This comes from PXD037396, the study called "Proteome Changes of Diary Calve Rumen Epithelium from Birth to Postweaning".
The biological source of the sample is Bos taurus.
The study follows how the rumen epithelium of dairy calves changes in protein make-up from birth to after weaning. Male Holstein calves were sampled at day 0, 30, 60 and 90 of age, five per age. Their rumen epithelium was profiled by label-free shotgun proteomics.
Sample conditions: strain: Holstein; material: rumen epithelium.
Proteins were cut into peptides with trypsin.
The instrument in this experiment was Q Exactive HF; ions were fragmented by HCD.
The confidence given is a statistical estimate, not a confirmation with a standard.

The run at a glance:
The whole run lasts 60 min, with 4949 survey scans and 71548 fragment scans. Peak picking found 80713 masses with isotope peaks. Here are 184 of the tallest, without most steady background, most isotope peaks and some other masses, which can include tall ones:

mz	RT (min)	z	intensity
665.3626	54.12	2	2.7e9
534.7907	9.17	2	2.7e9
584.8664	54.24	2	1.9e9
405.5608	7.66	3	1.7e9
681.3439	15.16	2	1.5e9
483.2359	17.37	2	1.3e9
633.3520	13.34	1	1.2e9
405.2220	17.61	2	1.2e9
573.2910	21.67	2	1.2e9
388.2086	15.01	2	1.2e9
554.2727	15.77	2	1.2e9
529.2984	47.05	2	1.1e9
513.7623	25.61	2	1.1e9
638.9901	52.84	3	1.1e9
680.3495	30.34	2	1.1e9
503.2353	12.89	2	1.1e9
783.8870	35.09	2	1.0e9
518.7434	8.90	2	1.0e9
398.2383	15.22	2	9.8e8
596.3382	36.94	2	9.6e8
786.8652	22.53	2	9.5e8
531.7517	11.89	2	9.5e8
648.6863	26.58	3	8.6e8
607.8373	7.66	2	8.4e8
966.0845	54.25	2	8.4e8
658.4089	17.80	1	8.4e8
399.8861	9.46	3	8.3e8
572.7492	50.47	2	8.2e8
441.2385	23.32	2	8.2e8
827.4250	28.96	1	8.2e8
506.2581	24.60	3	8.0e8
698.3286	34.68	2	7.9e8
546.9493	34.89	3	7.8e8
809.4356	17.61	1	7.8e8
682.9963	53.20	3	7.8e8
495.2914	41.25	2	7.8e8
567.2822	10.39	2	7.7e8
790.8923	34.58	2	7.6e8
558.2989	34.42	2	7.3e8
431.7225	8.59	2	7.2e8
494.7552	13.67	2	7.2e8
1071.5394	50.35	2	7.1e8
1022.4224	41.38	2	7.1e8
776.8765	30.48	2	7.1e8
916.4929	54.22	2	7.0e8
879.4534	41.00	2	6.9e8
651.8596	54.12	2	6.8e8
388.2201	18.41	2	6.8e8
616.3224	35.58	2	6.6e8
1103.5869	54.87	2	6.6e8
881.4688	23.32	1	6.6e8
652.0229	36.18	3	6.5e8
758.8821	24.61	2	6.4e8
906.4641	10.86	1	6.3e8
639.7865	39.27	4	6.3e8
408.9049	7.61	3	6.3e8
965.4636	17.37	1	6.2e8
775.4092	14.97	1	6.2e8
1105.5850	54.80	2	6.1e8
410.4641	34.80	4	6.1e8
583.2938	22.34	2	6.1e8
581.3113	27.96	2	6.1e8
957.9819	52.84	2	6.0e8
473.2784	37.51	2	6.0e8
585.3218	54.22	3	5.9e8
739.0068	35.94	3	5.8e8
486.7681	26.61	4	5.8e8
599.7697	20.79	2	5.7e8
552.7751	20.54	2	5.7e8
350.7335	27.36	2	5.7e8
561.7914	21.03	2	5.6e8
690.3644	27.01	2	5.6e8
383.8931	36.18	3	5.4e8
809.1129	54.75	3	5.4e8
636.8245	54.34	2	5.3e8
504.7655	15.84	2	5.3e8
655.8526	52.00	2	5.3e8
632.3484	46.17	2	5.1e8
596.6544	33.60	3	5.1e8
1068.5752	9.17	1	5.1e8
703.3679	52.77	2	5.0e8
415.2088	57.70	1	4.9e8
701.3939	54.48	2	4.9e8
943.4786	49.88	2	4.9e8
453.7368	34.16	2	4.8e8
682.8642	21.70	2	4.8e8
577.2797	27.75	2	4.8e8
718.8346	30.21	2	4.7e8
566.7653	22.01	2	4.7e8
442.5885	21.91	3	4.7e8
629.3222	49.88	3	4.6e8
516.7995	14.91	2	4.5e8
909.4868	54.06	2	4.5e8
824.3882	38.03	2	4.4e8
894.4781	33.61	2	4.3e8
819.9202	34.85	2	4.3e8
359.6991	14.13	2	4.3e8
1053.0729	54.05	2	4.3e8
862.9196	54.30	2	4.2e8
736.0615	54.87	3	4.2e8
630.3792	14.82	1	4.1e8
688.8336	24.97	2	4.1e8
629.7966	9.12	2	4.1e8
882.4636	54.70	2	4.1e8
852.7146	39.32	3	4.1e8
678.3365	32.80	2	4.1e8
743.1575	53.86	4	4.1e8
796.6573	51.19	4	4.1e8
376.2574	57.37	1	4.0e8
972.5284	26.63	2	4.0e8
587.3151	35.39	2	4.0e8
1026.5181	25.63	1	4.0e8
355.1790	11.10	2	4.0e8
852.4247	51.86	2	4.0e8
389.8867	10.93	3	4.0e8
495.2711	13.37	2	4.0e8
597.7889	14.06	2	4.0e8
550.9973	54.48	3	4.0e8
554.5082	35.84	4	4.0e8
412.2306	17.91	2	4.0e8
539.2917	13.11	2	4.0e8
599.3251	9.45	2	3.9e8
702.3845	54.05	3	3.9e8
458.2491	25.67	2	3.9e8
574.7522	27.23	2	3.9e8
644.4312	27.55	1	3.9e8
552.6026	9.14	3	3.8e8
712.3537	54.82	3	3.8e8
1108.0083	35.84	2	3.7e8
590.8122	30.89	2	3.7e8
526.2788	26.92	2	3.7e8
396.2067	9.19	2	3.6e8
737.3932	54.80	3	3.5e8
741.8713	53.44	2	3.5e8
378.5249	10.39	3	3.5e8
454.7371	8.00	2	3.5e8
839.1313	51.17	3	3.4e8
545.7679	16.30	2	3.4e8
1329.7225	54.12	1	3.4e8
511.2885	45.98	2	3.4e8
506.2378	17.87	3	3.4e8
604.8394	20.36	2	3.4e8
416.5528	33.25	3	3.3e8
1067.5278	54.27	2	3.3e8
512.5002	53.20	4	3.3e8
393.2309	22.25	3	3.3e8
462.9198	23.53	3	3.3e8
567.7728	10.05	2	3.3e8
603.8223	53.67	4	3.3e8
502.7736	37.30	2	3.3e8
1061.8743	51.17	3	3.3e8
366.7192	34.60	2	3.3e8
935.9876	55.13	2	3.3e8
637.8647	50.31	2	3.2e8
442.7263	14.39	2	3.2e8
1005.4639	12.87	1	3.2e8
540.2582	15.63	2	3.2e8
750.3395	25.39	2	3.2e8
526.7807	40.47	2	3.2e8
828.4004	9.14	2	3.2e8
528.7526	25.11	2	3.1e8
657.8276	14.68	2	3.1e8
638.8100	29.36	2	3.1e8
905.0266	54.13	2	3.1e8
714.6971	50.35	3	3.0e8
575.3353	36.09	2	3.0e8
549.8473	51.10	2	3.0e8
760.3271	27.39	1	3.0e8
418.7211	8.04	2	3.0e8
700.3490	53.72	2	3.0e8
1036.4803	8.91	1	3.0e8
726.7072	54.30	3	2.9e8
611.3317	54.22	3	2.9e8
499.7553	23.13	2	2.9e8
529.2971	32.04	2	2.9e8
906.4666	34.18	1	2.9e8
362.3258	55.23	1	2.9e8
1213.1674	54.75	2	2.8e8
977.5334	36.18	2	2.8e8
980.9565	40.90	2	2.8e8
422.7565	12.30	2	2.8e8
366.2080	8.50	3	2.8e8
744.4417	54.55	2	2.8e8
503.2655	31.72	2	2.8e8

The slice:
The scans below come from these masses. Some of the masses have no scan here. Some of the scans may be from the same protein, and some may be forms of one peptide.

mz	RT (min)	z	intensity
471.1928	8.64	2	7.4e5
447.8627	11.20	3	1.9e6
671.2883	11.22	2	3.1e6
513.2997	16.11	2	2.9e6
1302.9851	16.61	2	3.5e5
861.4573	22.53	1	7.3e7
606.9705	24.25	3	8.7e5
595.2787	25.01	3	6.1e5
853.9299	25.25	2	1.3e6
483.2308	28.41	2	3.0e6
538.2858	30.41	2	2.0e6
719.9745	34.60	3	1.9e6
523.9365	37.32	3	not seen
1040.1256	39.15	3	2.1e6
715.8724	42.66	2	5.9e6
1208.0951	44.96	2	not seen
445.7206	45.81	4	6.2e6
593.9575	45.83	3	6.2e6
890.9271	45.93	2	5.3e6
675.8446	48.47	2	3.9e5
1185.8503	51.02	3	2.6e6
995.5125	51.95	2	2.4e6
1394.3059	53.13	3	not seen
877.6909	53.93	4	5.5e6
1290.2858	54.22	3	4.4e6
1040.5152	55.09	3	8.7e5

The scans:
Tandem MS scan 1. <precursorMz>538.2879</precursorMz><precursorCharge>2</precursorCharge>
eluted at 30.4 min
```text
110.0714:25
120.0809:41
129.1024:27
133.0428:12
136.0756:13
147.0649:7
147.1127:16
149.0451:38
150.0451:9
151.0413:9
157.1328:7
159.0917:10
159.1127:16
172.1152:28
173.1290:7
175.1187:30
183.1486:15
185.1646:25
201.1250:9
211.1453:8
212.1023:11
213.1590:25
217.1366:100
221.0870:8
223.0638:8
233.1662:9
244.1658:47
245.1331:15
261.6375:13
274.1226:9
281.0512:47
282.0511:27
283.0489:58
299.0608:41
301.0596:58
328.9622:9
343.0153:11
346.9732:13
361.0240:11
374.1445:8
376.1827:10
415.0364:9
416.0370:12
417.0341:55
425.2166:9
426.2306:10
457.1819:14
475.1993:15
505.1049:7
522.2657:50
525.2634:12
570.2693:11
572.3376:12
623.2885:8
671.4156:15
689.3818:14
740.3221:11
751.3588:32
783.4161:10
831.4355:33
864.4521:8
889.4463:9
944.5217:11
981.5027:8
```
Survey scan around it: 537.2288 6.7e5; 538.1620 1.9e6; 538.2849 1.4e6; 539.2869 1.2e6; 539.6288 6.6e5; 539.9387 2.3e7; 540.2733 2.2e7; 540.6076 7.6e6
Matched peaks:
147.11 y1 +K
244.17 y2 +P
572.34 y5 +NTL
671.42 y6 +V
831.44 y7 +C[Carbamidomethyl]
944.52 y8 +L
245.13 b2 +ML
129.10 y1-18
217.14 a2
133.04 C(cam) immonium
Call: MLC[Carbamidomethyl]VNTLPK (0.99)
Protein: Family with sequence similarity 98 member A (FAM98A, F1N0S9)

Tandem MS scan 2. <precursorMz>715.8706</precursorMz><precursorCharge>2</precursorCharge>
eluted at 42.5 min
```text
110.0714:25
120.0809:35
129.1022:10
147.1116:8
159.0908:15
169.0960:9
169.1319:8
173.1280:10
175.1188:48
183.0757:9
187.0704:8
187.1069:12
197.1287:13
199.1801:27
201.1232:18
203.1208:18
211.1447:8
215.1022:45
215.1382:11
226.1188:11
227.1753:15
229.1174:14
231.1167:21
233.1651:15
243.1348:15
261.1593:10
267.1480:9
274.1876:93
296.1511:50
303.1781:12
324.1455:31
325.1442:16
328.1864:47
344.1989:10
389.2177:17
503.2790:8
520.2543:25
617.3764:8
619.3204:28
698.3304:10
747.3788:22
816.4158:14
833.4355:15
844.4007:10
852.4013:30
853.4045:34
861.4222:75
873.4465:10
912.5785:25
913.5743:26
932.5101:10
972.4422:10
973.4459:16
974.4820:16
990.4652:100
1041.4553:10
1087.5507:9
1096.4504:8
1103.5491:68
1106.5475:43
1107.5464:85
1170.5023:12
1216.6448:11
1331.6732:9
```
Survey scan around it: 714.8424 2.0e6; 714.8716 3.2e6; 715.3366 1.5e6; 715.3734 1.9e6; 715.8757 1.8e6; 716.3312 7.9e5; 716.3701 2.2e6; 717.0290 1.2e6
Matched peaks:
175.12 y1 +R
274.19 y2 +V
389.22 y3 +D
520.25 y4 +M
619.32 y5 +V
747.38 y6 +Q
861.42 y7 +N
990.47 y8 +E
1103.55 y9 +L
1216.64 y10 +I
1331.67 y11 +D
215.10 b2 +VD
328.19 b3 +I
844.40 y7-17
973.45 y8-17
187.11 a2
199.18 internal IL-28
201.12 internal DI-28
203.12 internal VM-28
215.14 internal LE-28
227.18 internal IL
229.12 internal DI
231.12 internal VM
243.13 internal LE
Call: VDILENQVMDVR (0.70) or VDLLENQVMDVR (0.30)
I/L variants: identical fragment masses.
Protein: Glutathione S-transferase Mu 1 (GSTM1, Q9N0V4)

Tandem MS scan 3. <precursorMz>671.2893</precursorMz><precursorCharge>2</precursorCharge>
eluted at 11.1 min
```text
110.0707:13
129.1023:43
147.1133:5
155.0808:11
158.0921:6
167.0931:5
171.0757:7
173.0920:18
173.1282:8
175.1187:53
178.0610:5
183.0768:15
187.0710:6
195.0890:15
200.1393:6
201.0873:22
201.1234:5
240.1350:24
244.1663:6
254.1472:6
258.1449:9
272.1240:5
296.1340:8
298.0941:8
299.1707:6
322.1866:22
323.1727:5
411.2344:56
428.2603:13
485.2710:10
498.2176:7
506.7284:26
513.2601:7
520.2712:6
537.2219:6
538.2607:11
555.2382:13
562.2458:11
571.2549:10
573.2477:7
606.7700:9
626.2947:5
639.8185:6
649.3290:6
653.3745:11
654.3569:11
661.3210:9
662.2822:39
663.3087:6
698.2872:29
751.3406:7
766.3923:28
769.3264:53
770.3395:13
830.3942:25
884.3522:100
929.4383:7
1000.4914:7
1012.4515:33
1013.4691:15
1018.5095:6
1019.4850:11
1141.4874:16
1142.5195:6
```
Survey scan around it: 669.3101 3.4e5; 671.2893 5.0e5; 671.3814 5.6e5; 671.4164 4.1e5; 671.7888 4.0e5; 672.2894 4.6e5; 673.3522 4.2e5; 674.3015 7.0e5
Matched peaks:
175.12 y1 +R
322.19 y2 +F
538.26 y4 +SE
698.29 y5 +C[Carbamidomethyl]
769.33 y6 +A
884.35 y7 +D
1012.45 y8 +K
506.73 y8^2
1141.49 y9 +E
571.25 y9^2
606.77 y10^2 +A
201.09 b2 +EA
573.25 b5 +EKD
158.09 y1-17
498.22 y8-17^2
562.25 y9-18^2
183.08 b2-18
555.24 b5-18
173.09 a2
662.28 precursor-18^2
187.07 internal DA
240.14 internal EK-18
258.14 internal EK
Call: EAEKDAC[Carbamidomethyl]SEFR (0.99)
Protein: SPINK5 protein (SPINK5, A6QQG1)

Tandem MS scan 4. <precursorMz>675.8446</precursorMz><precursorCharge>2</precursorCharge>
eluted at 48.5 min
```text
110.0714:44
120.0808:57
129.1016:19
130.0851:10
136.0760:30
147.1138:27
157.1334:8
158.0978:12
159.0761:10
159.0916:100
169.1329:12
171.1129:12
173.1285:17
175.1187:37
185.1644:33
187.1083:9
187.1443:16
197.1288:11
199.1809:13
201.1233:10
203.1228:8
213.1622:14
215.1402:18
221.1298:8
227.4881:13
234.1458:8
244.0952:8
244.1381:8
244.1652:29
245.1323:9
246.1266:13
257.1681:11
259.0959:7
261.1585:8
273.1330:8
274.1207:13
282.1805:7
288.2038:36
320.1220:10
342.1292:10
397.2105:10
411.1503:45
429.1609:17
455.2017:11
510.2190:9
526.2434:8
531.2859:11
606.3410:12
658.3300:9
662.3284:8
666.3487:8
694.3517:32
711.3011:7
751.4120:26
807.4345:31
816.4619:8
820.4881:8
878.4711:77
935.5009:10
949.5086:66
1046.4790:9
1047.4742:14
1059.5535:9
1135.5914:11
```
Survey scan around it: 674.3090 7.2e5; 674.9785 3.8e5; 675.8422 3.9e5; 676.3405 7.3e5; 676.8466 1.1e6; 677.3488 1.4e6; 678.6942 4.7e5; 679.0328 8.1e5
Matched peaks:
175.12 y1 +R
288.20 y2 +I
531.29 y4 +QD
694.35 y5 +Y
807.43 y6 +I
878.47 y7 +A
949.51 y8 +A
1135.59 y9 +W
455.20 b5-18
526.24 b6-18
136.08 Y immonium
159.09 W immonium
Call: AGSWAAIYQDIR (0.99)
Protein: Tyrosine-protein phosphatase non-receptor type (PTPN1, A0AAA9TFV5)

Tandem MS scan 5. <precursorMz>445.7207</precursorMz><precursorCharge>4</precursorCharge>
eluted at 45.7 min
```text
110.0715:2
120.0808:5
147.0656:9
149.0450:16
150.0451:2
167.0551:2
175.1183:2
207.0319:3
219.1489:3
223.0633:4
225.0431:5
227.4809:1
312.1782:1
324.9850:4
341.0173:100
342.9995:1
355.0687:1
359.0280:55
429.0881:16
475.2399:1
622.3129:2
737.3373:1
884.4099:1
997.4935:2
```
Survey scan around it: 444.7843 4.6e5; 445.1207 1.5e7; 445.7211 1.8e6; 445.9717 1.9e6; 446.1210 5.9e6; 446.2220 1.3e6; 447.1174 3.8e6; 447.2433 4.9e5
Matched peaks:
175.12 y1 +R
312.18 y2 +H
475.24 y3 +Y
622.31 y4 +F
737.34 y5 +D
884.41 y6 +F
997.49 y7 +L
219.15 a2
110.07 H immonium
120.08 F immonium
Call: VFVDGHQLFDFYHR (0.90)
Protein: Galectin (LGALSL, A0A3Q1MR14)

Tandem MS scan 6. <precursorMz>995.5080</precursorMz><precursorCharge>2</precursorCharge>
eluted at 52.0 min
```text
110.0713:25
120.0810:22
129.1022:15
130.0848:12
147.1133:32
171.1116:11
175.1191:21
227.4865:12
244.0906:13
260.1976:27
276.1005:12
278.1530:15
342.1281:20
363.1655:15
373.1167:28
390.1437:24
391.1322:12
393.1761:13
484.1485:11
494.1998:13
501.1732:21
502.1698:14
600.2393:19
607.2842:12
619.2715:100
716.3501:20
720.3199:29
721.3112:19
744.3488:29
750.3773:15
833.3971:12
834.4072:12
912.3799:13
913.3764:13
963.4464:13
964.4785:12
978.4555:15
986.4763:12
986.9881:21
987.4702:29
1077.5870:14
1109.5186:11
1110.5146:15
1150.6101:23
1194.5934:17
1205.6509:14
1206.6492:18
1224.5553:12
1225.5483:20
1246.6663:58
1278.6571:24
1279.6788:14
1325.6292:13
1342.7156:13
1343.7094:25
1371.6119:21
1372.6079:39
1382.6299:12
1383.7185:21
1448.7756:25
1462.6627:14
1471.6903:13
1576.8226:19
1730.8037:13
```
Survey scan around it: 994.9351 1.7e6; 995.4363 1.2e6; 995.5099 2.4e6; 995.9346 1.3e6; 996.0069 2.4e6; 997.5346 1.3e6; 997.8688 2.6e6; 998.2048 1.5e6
Matched peaks:
147.11 y1 +K
260.20 y2 +I
1246.67 y11
1383.72 y12 +H
363.17 b3 +FSQ
494.20 b4 +M
607.28 b5 +L
744.35 b6 +H
1730.80 b15
129.10 y1-18
130.08 y1-17
716.35 a6
986.99 precursor-17^2
110.07 H immonium
120.08 F immonium
Call: FSQMLHPIFEEASNVIK (0.90)
Protein: Endoplasmic reticulum resident protein 44 (ERP44, Q3T0L2)
Further peaks fit a co-eluting peptide: ENM[Oxidation]QVFDFELTPEDMK (2+, m/z 994.93): b2 244.09, y2 278.15, y3 393.18, y5 619.27, y6 720.32, y9 1109.52, y11 1371.61

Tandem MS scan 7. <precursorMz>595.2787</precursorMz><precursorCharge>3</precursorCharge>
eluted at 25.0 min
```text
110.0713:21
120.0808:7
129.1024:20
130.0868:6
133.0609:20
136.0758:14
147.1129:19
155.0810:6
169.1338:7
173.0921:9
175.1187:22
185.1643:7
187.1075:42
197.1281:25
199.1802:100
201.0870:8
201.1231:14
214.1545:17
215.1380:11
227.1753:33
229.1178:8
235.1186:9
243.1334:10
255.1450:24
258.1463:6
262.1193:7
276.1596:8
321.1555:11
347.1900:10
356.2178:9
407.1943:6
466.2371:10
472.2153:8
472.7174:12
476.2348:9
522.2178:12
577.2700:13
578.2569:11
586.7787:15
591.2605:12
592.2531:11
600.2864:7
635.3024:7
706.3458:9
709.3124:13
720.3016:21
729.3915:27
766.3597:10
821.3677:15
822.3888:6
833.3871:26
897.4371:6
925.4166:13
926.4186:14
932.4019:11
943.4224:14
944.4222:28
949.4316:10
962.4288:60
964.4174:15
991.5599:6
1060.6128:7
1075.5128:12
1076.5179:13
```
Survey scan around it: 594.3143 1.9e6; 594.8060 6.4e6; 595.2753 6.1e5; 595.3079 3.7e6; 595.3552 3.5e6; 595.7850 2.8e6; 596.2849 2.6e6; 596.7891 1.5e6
Matched peaks: no ion series assigned
Call: no peptide assigned
Several fragments fit a peptide of similar m/z: IIEIEDEAEK (2+, m/z 594.80): y1 147.11, b2 227.18, y3 347.19, b3 356.22, y4 476.23, y5 591.26, y6 720.30, y7 833.39, y8 962.43, y9 1075.51

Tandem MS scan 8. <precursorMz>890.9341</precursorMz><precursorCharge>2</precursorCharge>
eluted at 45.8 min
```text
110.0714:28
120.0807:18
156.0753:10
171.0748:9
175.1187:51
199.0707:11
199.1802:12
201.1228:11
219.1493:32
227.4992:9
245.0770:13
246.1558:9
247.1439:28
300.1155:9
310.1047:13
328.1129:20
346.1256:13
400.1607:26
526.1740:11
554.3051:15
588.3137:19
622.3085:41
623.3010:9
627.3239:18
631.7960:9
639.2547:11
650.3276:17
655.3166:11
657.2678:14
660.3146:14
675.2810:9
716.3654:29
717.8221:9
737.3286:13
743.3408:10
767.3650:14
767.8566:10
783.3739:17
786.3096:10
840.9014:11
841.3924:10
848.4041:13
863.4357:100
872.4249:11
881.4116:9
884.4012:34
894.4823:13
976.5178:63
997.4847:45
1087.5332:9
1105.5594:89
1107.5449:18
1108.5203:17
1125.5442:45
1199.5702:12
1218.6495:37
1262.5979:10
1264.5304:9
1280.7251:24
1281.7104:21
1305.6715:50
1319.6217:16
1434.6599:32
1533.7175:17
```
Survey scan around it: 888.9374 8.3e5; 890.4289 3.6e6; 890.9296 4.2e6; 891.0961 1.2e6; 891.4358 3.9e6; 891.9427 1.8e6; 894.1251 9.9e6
Matched peaks:
175.12 y1 +R
622.31 y4 +FYH
737.33 y5 +D
884.40 y6 +F
997.48 y7 +L
1125.54 y8 +Q
1262.60 y9 +H
631.80 y9^2
1319.62 y10 +G
660.31 y10^2
1434.66 y11 +D
717.82 y11^2
1533.72 y12 +V
767.37 y12^2
840.90 y13^2 +F
247.14 b2 +VF
655.32 b6
783.37 b7 +Q
1107.54 y8-18
1108.52 y8-17
623.30 y9-17^2
219.15 a2
627.32 a6
881.41 precursor-18^2
110.07 H immonium
120.08 F immonium
Call: VFVDGHQLFDFYHR at M+1 (0.90)
Protein: Galectin (LGALSL, A0A3Q1MR14)

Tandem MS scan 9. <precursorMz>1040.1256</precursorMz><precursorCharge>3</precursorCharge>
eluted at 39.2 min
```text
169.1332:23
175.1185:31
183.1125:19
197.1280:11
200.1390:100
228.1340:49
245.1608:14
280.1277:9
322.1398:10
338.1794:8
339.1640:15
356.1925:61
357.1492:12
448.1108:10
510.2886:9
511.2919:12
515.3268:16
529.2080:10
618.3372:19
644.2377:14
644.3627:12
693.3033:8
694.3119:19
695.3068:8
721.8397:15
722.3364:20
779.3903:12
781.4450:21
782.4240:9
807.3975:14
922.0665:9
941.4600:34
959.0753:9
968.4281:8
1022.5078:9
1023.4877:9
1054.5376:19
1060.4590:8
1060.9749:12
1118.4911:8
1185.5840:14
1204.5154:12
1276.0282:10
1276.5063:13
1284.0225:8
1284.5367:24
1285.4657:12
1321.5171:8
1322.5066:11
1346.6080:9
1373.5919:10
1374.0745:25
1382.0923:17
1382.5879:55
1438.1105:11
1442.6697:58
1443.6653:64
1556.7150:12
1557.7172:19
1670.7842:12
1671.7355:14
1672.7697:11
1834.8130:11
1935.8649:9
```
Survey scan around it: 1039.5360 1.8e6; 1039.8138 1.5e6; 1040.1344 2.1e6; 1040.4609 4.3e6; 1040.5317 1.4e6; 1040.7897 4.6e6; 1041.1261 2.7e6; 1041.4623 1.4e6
Matched peaks:
175.12 y1 +R
515.33 y4 +NLI
644.36 y5 +E
781.45 y6 +H
941.46 y7 +C[Carbamidomethyl]
1054.54 y8 +L
1185.58 y9 +M
1442.67 y11 +PC[Carbamidomethyl]
721.84 y11^2
1556.72 y12 +N
1670.78 y13 +N
1060.46 y17^2
1284.02 y21^2
1382.09 y23^2 +PV
228.13 b2 +NL
356.19 b3 +Q
1373.59 y23-17^2
338.18 b3-18
339.16 b3-17
695.31 b6-17
200.14 a2
169.13 internal PV-28
197.13 internal PV
448.11 internal C[Carbamidomethyl]GDD
529.21 internal PVC[Carbamidomethyl]GD
644.24 internal PVC[Carbamidomethyl]GDD
722.34 y11^2 isotope
1443.67 y11 isotope
1557.72 y12 isotope
Call: NLQPVC[Carbamidomethyl]GDDGQTYNNPC[Carbamidomethyl]MLC[Carbamidomethyl]HENLIR (0.99)
Protein: SPINK5 protein (SPINK5, A6QQG1)

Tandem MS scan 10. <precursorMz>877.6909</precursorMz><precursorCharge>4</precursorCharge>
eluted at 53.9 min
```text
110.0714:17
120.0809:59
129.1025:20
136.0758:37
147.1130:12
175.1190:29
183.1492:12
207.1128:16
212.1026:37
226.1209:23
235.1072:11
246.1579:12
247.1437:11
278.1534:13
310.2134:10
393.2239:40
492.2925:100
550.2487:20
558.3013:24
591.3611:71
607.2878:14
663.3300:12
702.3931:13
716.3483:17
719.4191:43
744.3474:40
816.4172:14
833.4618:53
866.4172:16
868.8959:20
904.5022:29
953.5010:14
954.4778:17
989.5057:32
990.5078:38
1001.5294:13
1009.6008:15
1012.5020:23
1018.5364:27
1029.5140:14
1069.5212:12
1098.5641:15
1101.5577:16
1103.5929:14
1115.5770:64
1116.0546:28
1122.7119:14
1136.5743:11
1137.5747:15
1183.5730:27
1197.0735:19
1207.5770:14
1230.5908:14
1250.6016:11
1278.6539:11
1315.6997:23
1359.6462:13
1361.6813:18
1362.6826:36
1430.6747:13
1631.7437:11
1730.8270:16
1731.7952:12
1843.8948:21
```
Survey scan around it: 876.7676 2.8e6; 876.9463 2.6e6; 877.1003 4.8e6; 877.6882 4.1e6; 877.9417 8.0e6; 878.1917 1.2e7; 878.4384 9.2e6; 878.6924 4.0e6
Compared with scan 6, the neutral mass is about 1517.73 Da heavier. The peaks in common include that scan's b5, b6 and b15.
Matched peaks:
175.12 y1 +R
246.16 y2 +A
393.22 y3 +F
492.29 y4 +V
591.36 y5 +V
719.42 y6 +Q
833.46 y7 +N
904.50 y8 +A
1018.54 y9 +N
1115.58 y10 +P
558.30 y10^2
1278.65 y11 +Y
235.11 b2 +FS
607.29 b5 +QML
744.35 b6 +H
954.48 b8 +PI
1101.56 b9 +F
1230.59 b10 +E
1359.65 b11 +E
1430.67 b12 +A
1631.74 b14 +SN
1730.83 b15 +V
1843.89 b16 +I
1197.07 b20^2
702.39 y6-17
1001.53 y9-17
1098.56 y10-17
207.11 a2
212.10 internal PN
247.14 internal VF
550.25 internal KEEY
110.07 H immonium
120.08 F immonium
136.08 Y immonium
Call: FSQMLHPIFEEASNVIKEEYPNANQVVFAR (0.99)
Protein: Endoplasmic reticulum resident protein 44 (ERP44, Q3T0L2)

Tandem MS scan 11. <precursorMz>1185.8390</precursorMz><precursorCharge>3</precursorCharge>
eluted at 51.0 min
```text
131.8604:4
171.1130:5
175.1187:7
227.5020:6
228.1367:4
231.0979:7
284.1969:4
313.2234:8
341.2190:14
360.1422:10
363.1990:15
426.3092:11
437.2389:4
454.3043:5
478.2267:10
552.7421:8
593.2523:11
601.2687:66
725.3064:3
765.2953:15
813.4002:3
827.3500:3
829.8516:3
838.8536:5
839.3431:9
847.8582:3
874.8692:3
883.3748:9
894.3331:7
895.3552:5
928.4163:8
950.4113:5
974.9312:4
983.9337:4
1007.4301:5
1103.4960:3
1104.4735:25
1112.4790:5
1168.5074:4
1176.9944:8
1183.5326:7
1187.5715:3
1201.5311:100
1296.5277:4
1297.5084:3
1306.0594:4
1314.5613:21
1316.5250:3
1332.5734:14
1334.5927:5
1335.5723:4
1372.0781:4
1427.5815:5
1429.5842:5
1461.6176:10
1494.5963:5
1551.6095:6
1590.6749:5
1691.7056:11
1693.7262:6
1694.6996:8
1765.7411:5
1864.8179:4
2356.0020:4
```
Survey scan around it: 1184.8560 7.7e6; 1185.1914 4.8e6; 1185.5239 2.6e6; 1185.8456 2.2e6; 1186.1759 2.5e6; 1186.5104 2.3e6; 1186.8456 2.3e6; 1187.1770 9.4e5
Matched peaks:
175.12 y1 +R
363.20 y3 +TS
478.23 y4 +D
593.25 y5 +D
765.30 y7 +GD
894.33 y8 +E
1007.43 y9 +L
1104.47 y10 +P
552.74 y10^2
1201.53 y11 +P
601.27 y11^2
1332.57 y12 +M
1461.62 y13 +E
1590.67 y14 +E
1691.71 y15 +T
1314.56 y25^2
1372.08 y26^2 +D
1429.58 y27^2 +D
1551.61 y29^2 +DE
171.11 b2 +LG
284.20 b3 +L
341.22 b4 +G
454.30 b5 +I
813.40 b8 +DED
928.42 b9 +D
1694.70 b17
1765.74 b18 +A
1864.82 b19 +V
1183.53 y11-18
313.22 a4
426.31 a5
228.14 internal GLG
231.10 internal TE
360.14 internal TEE
437.24 internal PPLE
Call: LGLGIDEDDPTADDSSAAVTEEMPPLEGDDDTSR and a sodium ion in place of a proton (+21.982 Da), position not fixed by the fragments (0.90)
Protein: Heat shock protein HSP 90-alpha (HSP90AA1, Q76LV2)

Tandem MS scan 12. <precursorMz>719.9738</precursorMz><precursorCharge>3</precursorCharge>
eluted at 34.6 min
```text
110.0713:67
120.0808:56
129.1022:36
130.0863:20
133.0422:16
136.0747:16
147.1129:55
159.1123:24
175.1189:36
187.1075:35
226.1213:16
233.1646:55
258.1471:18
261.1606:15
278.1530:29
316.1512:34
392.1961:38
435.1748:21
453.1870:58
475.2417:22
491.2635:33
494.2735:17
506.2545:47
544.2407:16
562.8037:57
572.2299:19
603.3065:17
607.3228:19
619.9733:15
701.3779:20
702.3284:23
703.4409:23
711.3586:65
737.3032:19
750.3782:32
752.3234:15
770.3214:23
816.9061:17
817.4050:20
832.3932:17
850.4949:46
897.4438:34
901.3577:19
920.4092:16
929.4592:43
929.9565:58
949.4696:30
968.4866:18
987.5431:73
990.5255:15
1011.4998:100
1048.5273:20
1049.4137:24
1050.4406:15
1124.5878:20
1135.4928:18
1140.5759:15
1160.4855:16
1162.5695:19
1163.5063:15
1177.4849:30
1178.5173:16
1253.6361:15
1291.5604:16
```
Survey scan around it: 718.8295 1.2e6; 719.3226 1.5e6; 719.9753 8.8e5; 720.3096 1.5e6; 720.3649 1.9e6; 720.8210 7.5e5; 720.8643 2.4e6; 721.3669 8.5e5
Matched peaks:
147.11 y1 +K
475.24 y4 +QEA
603.31 y5 +Q
750.38 y6 +F
897.44 y7 +F
968.49 y8 +A
770.32 b7
901.36 b8 +M
129.10 y1-18
130.09 y1-17
752.32 b7-18
110.07 H immonium
120.08 F immonium
133.04 C(cam) immonium
Call: IHGNTC[Carbamidomethyl]SMC[Carbamidomethyl]EAFFQQEAK (0.90)
Protein: SPINK5 protein (SPINK5, A6QQG1)

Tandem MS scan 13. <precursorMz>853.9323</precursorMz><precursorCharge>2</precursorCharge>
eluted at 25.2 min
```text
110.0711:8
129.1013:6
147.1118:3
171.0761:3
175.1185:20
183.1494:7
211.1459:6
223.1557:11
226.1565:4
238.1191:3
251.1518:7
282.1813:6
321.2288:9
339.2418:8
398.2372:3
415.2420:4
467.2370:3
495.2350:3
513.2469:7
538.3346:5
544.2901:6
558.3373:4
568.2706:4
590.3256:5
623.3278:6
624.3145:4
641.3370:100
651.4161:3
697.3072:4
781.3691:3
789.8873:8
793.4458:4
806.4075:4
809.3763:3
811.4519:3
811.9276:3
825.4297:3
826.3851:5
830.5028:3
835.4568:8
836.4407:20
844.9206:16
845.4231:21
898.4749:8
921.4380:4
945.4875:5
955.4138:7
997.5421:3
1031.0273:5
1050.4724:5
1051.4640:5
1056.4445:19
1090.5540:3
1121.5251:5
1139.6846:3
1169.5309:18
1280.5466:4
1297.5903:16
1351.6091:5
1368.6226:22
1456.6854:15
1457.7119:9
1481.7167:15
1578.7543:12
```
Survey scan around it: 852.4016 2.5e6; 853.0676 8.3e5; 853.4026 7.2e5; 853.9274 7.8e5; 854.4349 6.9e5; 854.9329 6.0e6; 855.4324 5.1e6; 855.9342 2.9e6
Matched peaks:
175.12 y1 +R
568.27 y4 +TYE
697.31 y5 +E
955.41 y7 +EE
1056.44 y8 +T
1169.53 y9 +L
1297.59 y10 +Q
1368.62 y11 +A
1481.72 y12 +L
1578.75 y13 +P
789.89 y13^2
226.16 b2 +KP
339.24 b3 +L
538.33 b5 +AQ
651.42 b6 +L
1280.55 y10-17
1351.61 y11-17
781.37 y13-17^2
321.23 b3-18
844.92 precursor-18^2
845.42 precursor-17^2
183.15 internal PL-28
211.15 internal PL
282.18 internal PLA
Call: KPLAQLTEEETYER (0.99)
Protein: Small ribosomal subunit protein uS7m (MRPS7, Q3T040)

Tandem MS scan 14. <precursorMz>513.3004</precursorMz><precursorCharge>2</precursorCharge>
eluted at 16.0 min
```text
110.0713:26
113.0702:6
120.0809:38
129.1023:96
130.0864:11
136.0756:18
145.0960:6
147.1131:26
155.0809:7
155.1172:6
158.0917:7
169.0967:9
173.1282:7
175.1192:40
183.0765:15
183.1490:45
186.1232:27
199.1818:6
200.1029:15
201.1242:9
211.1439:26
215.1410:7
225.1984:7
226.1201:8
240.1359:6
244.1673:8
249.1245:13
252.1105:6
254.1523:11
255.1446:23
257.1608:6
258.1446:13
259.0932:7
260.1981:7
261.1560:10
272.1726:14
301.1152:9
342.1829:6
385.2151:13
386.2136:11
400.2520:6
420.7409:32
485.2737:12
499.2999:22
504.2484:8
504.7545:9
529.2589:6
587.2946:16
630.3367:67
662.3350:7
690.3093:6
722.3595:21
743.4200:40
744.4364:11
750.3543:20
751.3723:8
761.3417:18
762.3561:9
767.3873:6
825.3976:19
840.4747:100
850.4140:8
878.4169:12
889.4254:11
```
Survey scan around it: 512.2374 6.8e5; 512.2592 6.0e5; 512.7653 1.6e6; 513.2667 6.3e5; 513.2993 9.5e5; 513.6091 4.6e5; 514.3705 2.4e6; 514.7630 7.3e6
Matched peaks:
175.12 y1 +R
272.17 y2 +P
386.21 y3 +N
499.30 y4 +L
630.34 y5 +M
743.42 y6 +L
840.47 y7 +P
420.74 y7^2
186.12 b2 +GK
158.09 y1-17
255.14 y2-17
169.10 b2-17
342.18 internal PLM
Call: GKPLMLNPR (0.99)
Protein: Malic enzyme (ME2, A0A3Q1MWG7)

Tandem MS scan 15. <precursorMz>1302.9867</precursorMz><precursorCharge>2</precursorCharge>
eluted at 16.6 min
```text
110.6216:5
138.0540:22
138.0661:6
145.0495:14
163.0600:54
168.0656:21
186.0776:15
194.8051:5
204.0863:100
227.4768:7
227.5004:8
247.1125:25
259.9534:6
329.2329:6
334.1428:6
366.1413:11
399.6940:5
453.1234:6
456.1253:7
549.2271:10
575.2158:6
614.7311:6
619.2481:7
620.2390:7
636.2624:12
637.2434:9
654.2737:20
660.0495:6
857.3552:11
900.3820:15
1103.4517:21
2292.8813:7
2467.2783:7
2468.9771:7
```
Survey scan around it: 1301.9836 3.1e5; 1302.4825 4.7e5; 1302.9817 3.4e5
Matched peaks: no ion series assigned
Call: not identified

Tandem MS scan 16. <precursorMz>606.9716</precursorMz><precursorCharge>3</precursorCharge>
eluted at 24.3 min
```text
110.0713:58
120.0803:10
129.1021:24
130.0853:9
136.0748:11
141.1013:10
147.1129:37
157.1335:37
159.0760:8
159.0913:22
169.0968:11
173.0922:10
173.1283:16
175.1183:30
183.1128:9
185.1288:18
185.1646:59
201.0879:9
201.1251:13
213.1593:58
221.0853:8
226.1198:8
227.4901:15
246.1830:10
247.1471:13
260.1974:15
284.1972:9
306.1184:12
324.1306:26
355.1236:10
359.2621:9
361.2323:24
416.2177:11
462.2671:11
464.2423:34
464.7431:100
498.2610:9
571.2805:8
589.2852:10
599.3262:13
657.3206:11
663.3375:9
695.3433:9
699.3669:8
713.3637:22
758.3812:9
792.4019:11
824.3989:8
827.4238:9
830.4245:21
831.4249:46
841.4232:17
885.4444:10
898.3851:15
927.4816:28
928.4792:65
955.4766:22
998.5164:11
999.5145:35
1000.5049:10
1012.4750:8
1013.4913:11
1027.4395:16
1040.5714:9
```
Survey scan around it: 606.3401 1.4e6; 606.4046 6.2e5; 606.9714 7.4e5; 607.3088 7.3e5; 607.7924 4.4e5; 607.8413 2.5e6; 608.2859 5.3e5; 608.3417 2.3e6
Matched peaks:
175.12 y1 +R
462.27 y4 +SSL
599.33 y5 +H
713.36 y6 +N
841.42 y7 +Q
571.28 y9^2 +NW
663.34 y11^2 +LA
324.13 b3 +GEH
792.40 b8
824.40 y7-17
306.12 b3-18
159.08 a2
284.20 internal VAL
110.07 H immonium
159.09 W immonium
Call: GEHVALANWQNHSSLR (0.99)
Protein: Translation initiation factor eIF2B subunit delta (EIF2B4, Q3T058)

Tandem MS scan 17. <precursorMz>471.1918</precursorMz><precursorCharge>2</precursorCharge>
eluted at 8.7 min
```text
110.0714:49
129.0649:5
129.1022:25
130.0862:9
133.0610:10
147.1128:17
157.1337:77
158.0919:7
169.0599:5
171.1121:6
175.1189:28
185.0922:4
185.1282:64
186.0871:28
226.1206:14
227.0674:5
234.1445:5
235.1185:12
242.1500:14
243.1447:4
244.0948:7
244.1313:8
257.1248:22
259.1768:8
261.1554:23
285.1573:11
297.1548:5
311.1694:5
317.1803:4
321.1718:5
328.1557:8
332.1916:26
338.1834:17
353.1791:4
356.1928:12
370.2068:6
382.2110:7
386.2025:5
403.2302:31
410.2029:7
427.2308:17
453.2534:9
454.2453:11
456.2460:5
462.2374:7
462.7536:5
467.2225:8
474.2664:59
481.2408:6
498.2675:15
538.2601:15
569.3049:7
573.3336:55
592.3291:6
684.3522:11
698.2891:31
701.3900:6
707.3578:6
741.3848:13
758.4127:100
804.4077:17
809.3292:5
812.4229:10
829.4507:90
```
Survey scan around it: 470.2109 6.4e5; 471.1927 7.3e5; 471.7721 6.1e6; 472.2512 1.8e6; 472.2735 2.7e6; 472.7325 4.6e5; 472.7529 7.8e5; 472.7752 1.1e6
Matched peaks:
175.12 y1 +R
338.18 y2 +Y
467.22 y3 +E
538.26 y4 +A
698.29 y5 +C[Carbamidomethyl]
244.09 b2 +DQ
158.09 y1-17
809.33 y6-17
227.07 b2-17
Call: DQC[Carbamidomethyl]AEYR (0.90)
Protein: SPINK5 protein (SPINK5, A6QQG1)
Further peaks fit a co-eluting peptide: IAGQVAAANK (2+, m/z 471.77): y1 147.11, b2 185.13, b3 242.15, y2 261.16, y3 332.19, b4 370.21, y4 403.23, y5 474.27, y6 573.33, y7 701.39, y8 758.41, y9 829.45

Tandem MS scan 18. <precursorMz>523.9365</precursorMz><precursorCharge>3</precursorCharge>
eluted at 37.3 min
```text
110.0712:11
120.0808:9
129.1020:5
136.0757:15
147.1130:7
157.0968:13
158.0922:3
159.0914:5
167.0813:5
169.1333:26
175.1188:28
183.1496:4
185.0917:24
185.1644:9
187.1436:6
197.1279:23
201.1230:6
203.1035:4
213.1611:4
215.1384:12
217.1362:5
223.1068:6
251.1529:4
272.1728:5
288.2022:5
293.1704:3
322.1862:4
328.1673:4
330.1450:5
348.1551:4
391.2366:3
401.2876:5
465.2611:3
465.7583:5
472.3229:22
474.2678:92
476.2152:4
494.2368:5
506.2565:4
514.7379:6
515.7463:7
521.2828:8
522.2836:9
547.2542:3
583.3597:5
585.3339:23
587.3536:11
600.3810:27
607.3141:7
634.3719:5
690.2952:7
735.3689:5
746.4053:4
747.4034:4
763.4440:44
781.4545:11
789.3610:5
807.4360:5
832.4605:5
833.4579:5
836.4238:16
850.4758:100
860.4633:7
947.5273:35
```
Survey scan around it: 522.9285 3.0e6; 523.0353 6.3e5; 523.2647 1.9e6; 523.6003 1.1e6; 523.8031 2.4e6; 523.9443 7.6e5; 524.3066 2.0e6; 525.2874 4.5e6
Matched peaks:
175.12 y1 +R
585.33 y5
293.17 y5^2
781.45 y7 +PV
690.30 b6
789.36 b7 +V
158.09 y1-17
763.44 y7-18
110.07 H immonium
120.08 F immonium
136.08 Y immonium
Call: GGHFYQVPVPLAER (0.85)
Protein: Small ribosomal subunit protein uS7m (MRPS7, Q3T040)
Further peaks fit a co-eluting peptide: VPSYQALLR (2+, m/z 523.80): b2 197.13, y2 288.20, y3 401.29, y4 472.32, y5 600.38, y7 850.48, y8 947.53

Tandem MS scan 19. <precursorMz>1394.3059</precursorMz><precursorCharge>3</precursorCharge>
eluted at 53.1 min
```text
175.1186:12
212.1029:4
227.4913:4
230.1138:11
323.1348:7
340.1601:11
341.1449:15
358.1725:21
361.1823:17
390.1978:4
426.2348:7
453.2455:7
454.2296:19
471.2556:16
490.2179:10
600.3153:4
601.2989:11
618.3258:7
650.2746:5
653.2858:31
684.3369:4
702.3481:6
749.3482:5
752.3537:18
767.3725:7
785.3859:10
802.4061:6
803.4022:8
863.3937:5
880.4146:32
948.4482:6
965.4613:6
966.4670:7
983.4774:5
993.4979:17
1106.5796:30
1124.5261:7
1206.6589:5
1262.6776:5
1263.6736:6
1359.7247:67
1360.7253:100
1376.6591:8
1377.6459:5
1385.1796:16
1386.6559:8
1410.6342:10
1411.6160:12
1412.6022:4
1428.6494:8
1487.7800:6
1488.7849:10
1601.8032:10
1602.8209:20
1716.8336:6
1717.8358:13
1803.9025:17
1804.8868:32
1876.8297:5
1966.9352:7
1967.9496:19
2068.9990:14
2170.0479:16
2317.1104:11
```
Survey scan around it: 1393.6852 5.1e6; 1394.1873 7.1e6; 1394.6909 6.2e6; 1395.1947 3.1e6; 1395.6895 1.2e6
Matched peaks:
390.20 y3 +QDK
803.40 y6 +NWI
966.47 y7 +Y
1124.53 y9 +GT
1386.66 y11 +FD
1876.83 y16
650.27 b6
749.35 b7 +V
965.46 b18^2
785.39 y6-18
948.45 y7-18
Call: YSGDNIVYKPPGHSAPDMVYLGSMTNFDGTYNWIQDK (0.90)
Protein: Endoplasmic reticulum resident protein 44 (ERP44, Q3T0L2)

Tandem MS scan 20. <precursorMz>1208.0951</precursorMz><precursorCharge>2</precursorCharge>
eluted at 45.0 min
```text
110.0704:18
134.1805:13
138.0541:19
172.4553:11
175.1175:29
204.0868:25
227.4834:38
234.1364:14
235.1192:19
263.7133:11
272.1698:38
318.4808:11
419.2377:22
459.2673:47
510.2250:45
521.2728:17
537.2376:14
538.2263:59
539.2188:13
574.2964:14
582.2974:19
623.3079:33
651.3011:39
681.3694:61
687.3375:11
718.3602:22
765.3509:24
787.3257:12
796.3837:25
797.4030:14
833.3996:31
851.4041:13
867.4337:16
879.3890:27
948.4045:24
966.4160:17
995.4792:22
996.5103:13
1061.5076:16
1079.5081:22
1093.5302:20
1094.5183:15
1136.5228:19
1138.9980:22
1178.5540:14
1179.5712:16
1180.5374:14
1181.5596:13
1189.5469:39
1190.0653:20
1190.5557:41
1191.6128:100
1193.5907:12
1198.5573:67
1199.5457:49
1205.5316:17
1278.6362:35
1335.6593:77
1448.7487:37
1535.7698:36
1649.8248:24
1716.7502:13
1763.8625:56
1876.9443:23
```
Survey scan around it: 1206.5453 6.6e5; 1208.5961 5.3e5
Matched peaks:
175.12 y1 +R
272.17 y2 +P
419.24 y3 +F
582.30 y4 +Y
681.37 y5 +V
796.38 y6 +D
867.43 y7 +A
995.48 y8 +Q
1191.61 y10 +PV
1278.64 y11 +S
1335.66 y12 +G
1448.75 y13 +L
1535.77 y14 +S
1649.82 y15 +N
1763.86 y16 +N
1876.94 y17 +L
1093.53 y20^2 +DGH
538.23 b5
651.30 b6 +L
765.35 b7 +N
879.39 b8 +N
966.42 b9 +S
1079.51 b10 +L
1136.52 b11 +G
948.40 b9-18
1061.51 b10-18
1205.53 b12-18
1716.75 b17-17
510.23 a5
623.31 a6
1198.56 precursor-18^2
110.07 H immonium
Call: LDDGHLNNSLGSPVQADVYFPR at M+1 (0.99)
Protein: Galectin (LGALSL, A0A3Q1MR14)

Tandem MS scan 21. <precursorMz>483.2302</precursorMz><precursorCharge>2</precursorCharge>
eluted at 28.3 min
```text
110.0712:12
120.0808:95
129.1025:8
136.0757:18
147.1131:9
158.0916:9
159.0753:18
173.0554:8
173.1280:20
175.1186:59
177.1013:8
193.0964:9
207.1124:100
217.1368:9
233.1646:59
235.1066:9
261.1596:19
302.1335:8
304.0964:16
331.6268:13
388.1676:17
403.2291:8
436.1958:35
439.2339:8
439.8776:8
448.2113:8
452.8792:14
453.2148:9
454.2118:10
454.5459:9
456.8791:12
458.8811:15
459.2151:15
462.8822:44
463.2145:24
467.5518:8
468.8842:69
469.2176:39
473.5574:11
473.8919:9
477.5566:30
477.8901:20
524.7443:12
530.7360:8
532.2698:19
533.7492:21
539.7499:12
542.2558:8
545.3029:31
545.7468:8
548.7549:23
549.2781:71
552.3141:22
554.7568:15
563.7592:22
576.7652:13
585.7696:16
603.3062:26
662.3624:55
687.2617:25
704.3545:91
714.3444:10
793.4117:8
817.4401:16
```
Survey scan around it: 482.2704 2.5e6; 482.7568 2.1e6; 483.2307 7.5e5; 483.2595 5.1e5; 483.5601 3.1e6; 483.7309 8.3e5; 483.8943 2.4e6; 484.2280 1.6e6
Matched peaks:
175.12 y1 +R
436.20 y3 +C[Carbamidomethyl]T
549.28 y4 +I
662.36 y5 +L
793.41 y6 +M
173.06 b2 +N[Deamidated]G
304.10 b3 +M
158.09 y1-17
Call: N[Deamidated]GMLIC[Carbamidomethyl]TR (0.98)
Protein: SPINK5 protein (SPINK5, A6QQG1)

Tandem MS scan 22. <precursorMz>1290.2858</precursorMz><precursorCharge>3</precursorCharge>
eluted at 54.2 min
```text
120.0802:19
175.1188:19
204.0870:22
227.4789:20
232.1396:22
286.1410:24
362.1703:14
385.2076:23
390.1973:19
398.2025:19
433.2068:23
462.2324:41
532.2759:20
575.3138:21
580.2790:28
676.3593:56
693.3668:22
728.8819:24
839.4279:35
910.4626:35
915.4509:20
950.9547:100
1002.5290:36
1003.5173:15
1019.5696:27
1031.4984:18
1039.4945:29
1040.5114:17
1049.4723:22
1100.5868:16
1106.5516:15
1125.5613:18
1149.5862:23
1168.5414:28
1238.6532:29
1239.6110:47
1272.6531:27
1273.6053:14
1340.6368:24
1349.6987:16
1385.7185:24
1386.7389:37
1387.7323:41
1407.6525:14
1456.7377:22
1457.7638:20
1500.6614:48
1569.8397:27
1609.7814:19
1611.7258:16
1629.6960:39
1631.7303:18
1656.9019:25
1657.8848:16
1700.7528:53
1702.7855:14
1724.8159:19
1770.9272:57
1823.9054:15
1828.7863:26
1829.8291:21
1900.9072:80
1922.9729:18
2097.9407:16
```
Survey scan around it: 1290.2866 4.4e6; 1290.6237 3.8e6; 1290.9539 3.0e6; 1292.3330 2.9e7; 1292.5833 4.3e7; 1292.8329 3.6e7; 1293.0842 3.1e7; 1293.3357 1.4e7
Matched peaks:
175.12 y1 +R
232.14 y2 +G
462.23 y4 +TE
575.31 y5 +L
676.36 y6 +T
839.43 y7 +Y
910.46 y8 +A
1039.49 y9 +E
1168.54 y10 +E
1340.64 y12 +TA
1500.66 y13 +C[Carbamidomethyl]
1629.70 y14 +E
1700.75 y15 +A
1828.79 y16 +Q
2097.94 y19 +PTA
1049.47 y19^2
915.45 b8
1125.56 b10 +PI
1238.65 b11 +I
1385.72 b12 +F
693.37 b12^2
1456.74 b13 +A
728.88 b13^2
1569.84 b14 +L
1656.90 b15 +S
1770.93 b16 +N
1611.73 y14-18
1724.82 y31-17^2
398.20 internal PTAQ
120.08 F immonium
Call: AMAEINERPIIFALSNPTAQAEC[Carbamidomethyl]TAEEAYTLTEGR at M+1 (0.95)
Protein: Malic enzyme (ME2, A0A3Q1MWG7)

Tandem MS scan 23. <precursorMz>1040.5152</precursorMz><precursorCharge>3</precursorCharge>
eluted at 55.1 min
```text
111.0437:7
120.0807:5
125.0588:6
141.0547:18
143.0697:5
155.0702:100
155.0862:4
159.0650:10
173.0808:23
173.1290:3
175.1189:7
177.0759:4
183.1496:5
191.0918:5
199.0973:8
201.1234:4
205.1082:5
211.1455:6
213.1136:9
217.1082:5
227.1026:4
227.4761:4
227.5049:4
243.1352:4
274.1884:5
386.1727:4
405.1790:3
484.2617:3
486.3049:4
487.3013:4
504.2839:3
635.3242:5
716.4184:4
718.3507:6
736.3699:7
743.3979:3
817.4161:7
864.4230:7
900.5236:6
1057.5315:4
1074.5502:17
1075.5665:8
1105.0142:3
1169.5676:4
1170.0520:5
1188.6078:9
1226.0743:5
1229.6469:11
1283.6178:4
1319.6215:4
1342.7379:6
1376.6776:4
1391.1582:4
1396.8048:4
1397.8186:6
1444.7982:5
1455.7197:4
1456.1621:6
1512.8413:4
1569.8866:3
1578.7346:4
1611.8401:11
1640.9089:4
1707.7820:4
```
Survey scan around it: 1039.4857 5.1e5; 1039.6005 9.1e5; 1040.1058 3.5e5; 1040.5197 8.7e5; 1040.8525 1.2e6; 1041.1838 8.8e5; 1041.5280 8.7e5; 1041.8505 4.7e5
Matched peaks:
175.12 y1 +R
274.19 y2 +V
504.28 y4 +TE
635.32 y5 +M
736.37 y6 +T
864.42 y7 +Q
1074.55 y9 +PI
1188.61 y10 +N
1319.62 y11 +M
1376.68 y12 +G
405.18 b4
718.35 b7 +ALE
817.42 b8 +V
1229.65 b12
1342.74 b13 +L
1057.53 y9-17
484.26 internal PMALA
120.08 F immonium
Call: AFADALEVIPMALAENSGMNPIQTMTEVR (0.99)
Protein: T-complex protein 1 subunit epsilon (CCT5, F1MWD3)

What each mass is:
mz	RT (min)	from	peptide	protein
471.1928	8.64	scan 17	DQC[Carbamidomethyl]AEYR	SPINK5
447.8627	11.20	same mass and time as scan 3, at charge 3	EAEKDAC[Carbamidomethyl]SEFR	SPINK5
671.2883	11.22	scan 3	EAEKDAC[Carbamidomethyl]SEFR	SPINK5
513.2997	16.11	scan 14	GKPLMLNPR	ME2
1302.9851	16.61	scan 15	unknown	-
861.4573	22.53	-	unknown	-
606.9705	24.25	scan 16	GEHVALANWQNHSSLR	EIF2B4
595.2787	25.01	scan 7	unknown	-
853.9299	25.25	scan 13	KPLAQLTEEETYER	MRPS7
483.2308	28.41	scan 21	N[Deamidated]GMLIC[Carbamidomethyl]TR	SPINK5
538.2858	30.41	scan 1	MLC[Carbamidomethyl]VNTLPK	FAM98A
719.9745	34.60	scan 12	IHGNTC[Carbamidomethyl]SMC[Carbamidomethyl]EAFFQQEAK	SPINK5
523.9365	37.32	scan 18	GGHFYQVPVPLAER	MRPS7
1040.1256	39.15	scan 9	NLQPVC[Carbamidomethyl]GDDGQTYNNPC[Carbamidomethyl]MLC[Carbamidomethyl]HENLIR	SPINK5
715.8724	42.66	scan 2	VDILENQVMDVR (I or L uncertain)	GSTM1
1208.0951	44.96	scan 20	LDDGHLNNSLGSPVQADVYFPR at M+1	LGALSL
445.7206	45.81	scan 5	VFVDGHQLFDFYHR	LGALSL
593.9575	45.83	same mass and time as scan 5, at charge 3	VFVDGHQLFDFYHR	LGALSL
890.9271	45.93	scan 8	VFVDGHQLFDFYHR at M+1	LGALSL
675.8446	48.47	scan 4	AGSWAAIYQDIR	PTPN1
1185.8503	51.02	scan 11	LGLGIDEDDPTADDSSAAVTEEMPPLEGDDDTSR with a sodium ion in place of a proton (+21.982 Da) (unlocalised)	HSP90AA1
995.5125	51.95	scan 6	FSQMLHPIFEEASNVIK	ERP44
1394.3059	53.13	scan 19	YSGDNIVYKPPGHSAPDMVYLGSMTNFDGTYNWIQDK	ERP44
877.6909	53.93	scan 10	FSQMLHPIFEEASNVIKEEYPNANQVVFAR	ERP44
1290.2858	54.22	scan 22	AMAEINERPIIFALSNPTAQAEC[Carbamidomethyl]TAEEAYTLTEGR at M+1	ME2
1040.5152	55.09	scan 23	AFADALEVIPMALAENSGMNPIQTMTEVR	CCT5

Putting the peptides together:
- Scans 3, 9, 12, 17 and 21: 5 peptides of SPINK5 protein (SPINK5, A6QQG1). These scans cover residues 440-447, 602-619, 632-642, 711-717 and 1040-1065 of its 1091 residues.
- Scans 5, 8 and 20: 2 peptides of Galectin (LGALSL, A0A3Q1MR14). These scans cover residues 207-228 and 330-343 of its 365 residues.
- Scans 6, 10 and 19: 3 peptides of Endoplasmic reticulum resident protein 44 (ERP44, Q3T0L2). These scans cover residues 60-89 and 204-240 of its 406 residues.
- Scans 13 and 18: 2 peptides of Small ribosomal subunit protein uS7m (MRPS7, Q3T040). These scans cover residues 53-66 and 164-177 of its 242 residues.
- Scans 14 and 22: 2 peptides of Malic enzyme (ME2, A0A3Q1MWG7). These scans cover residues 62-70 and 443-477 of its 621 residues.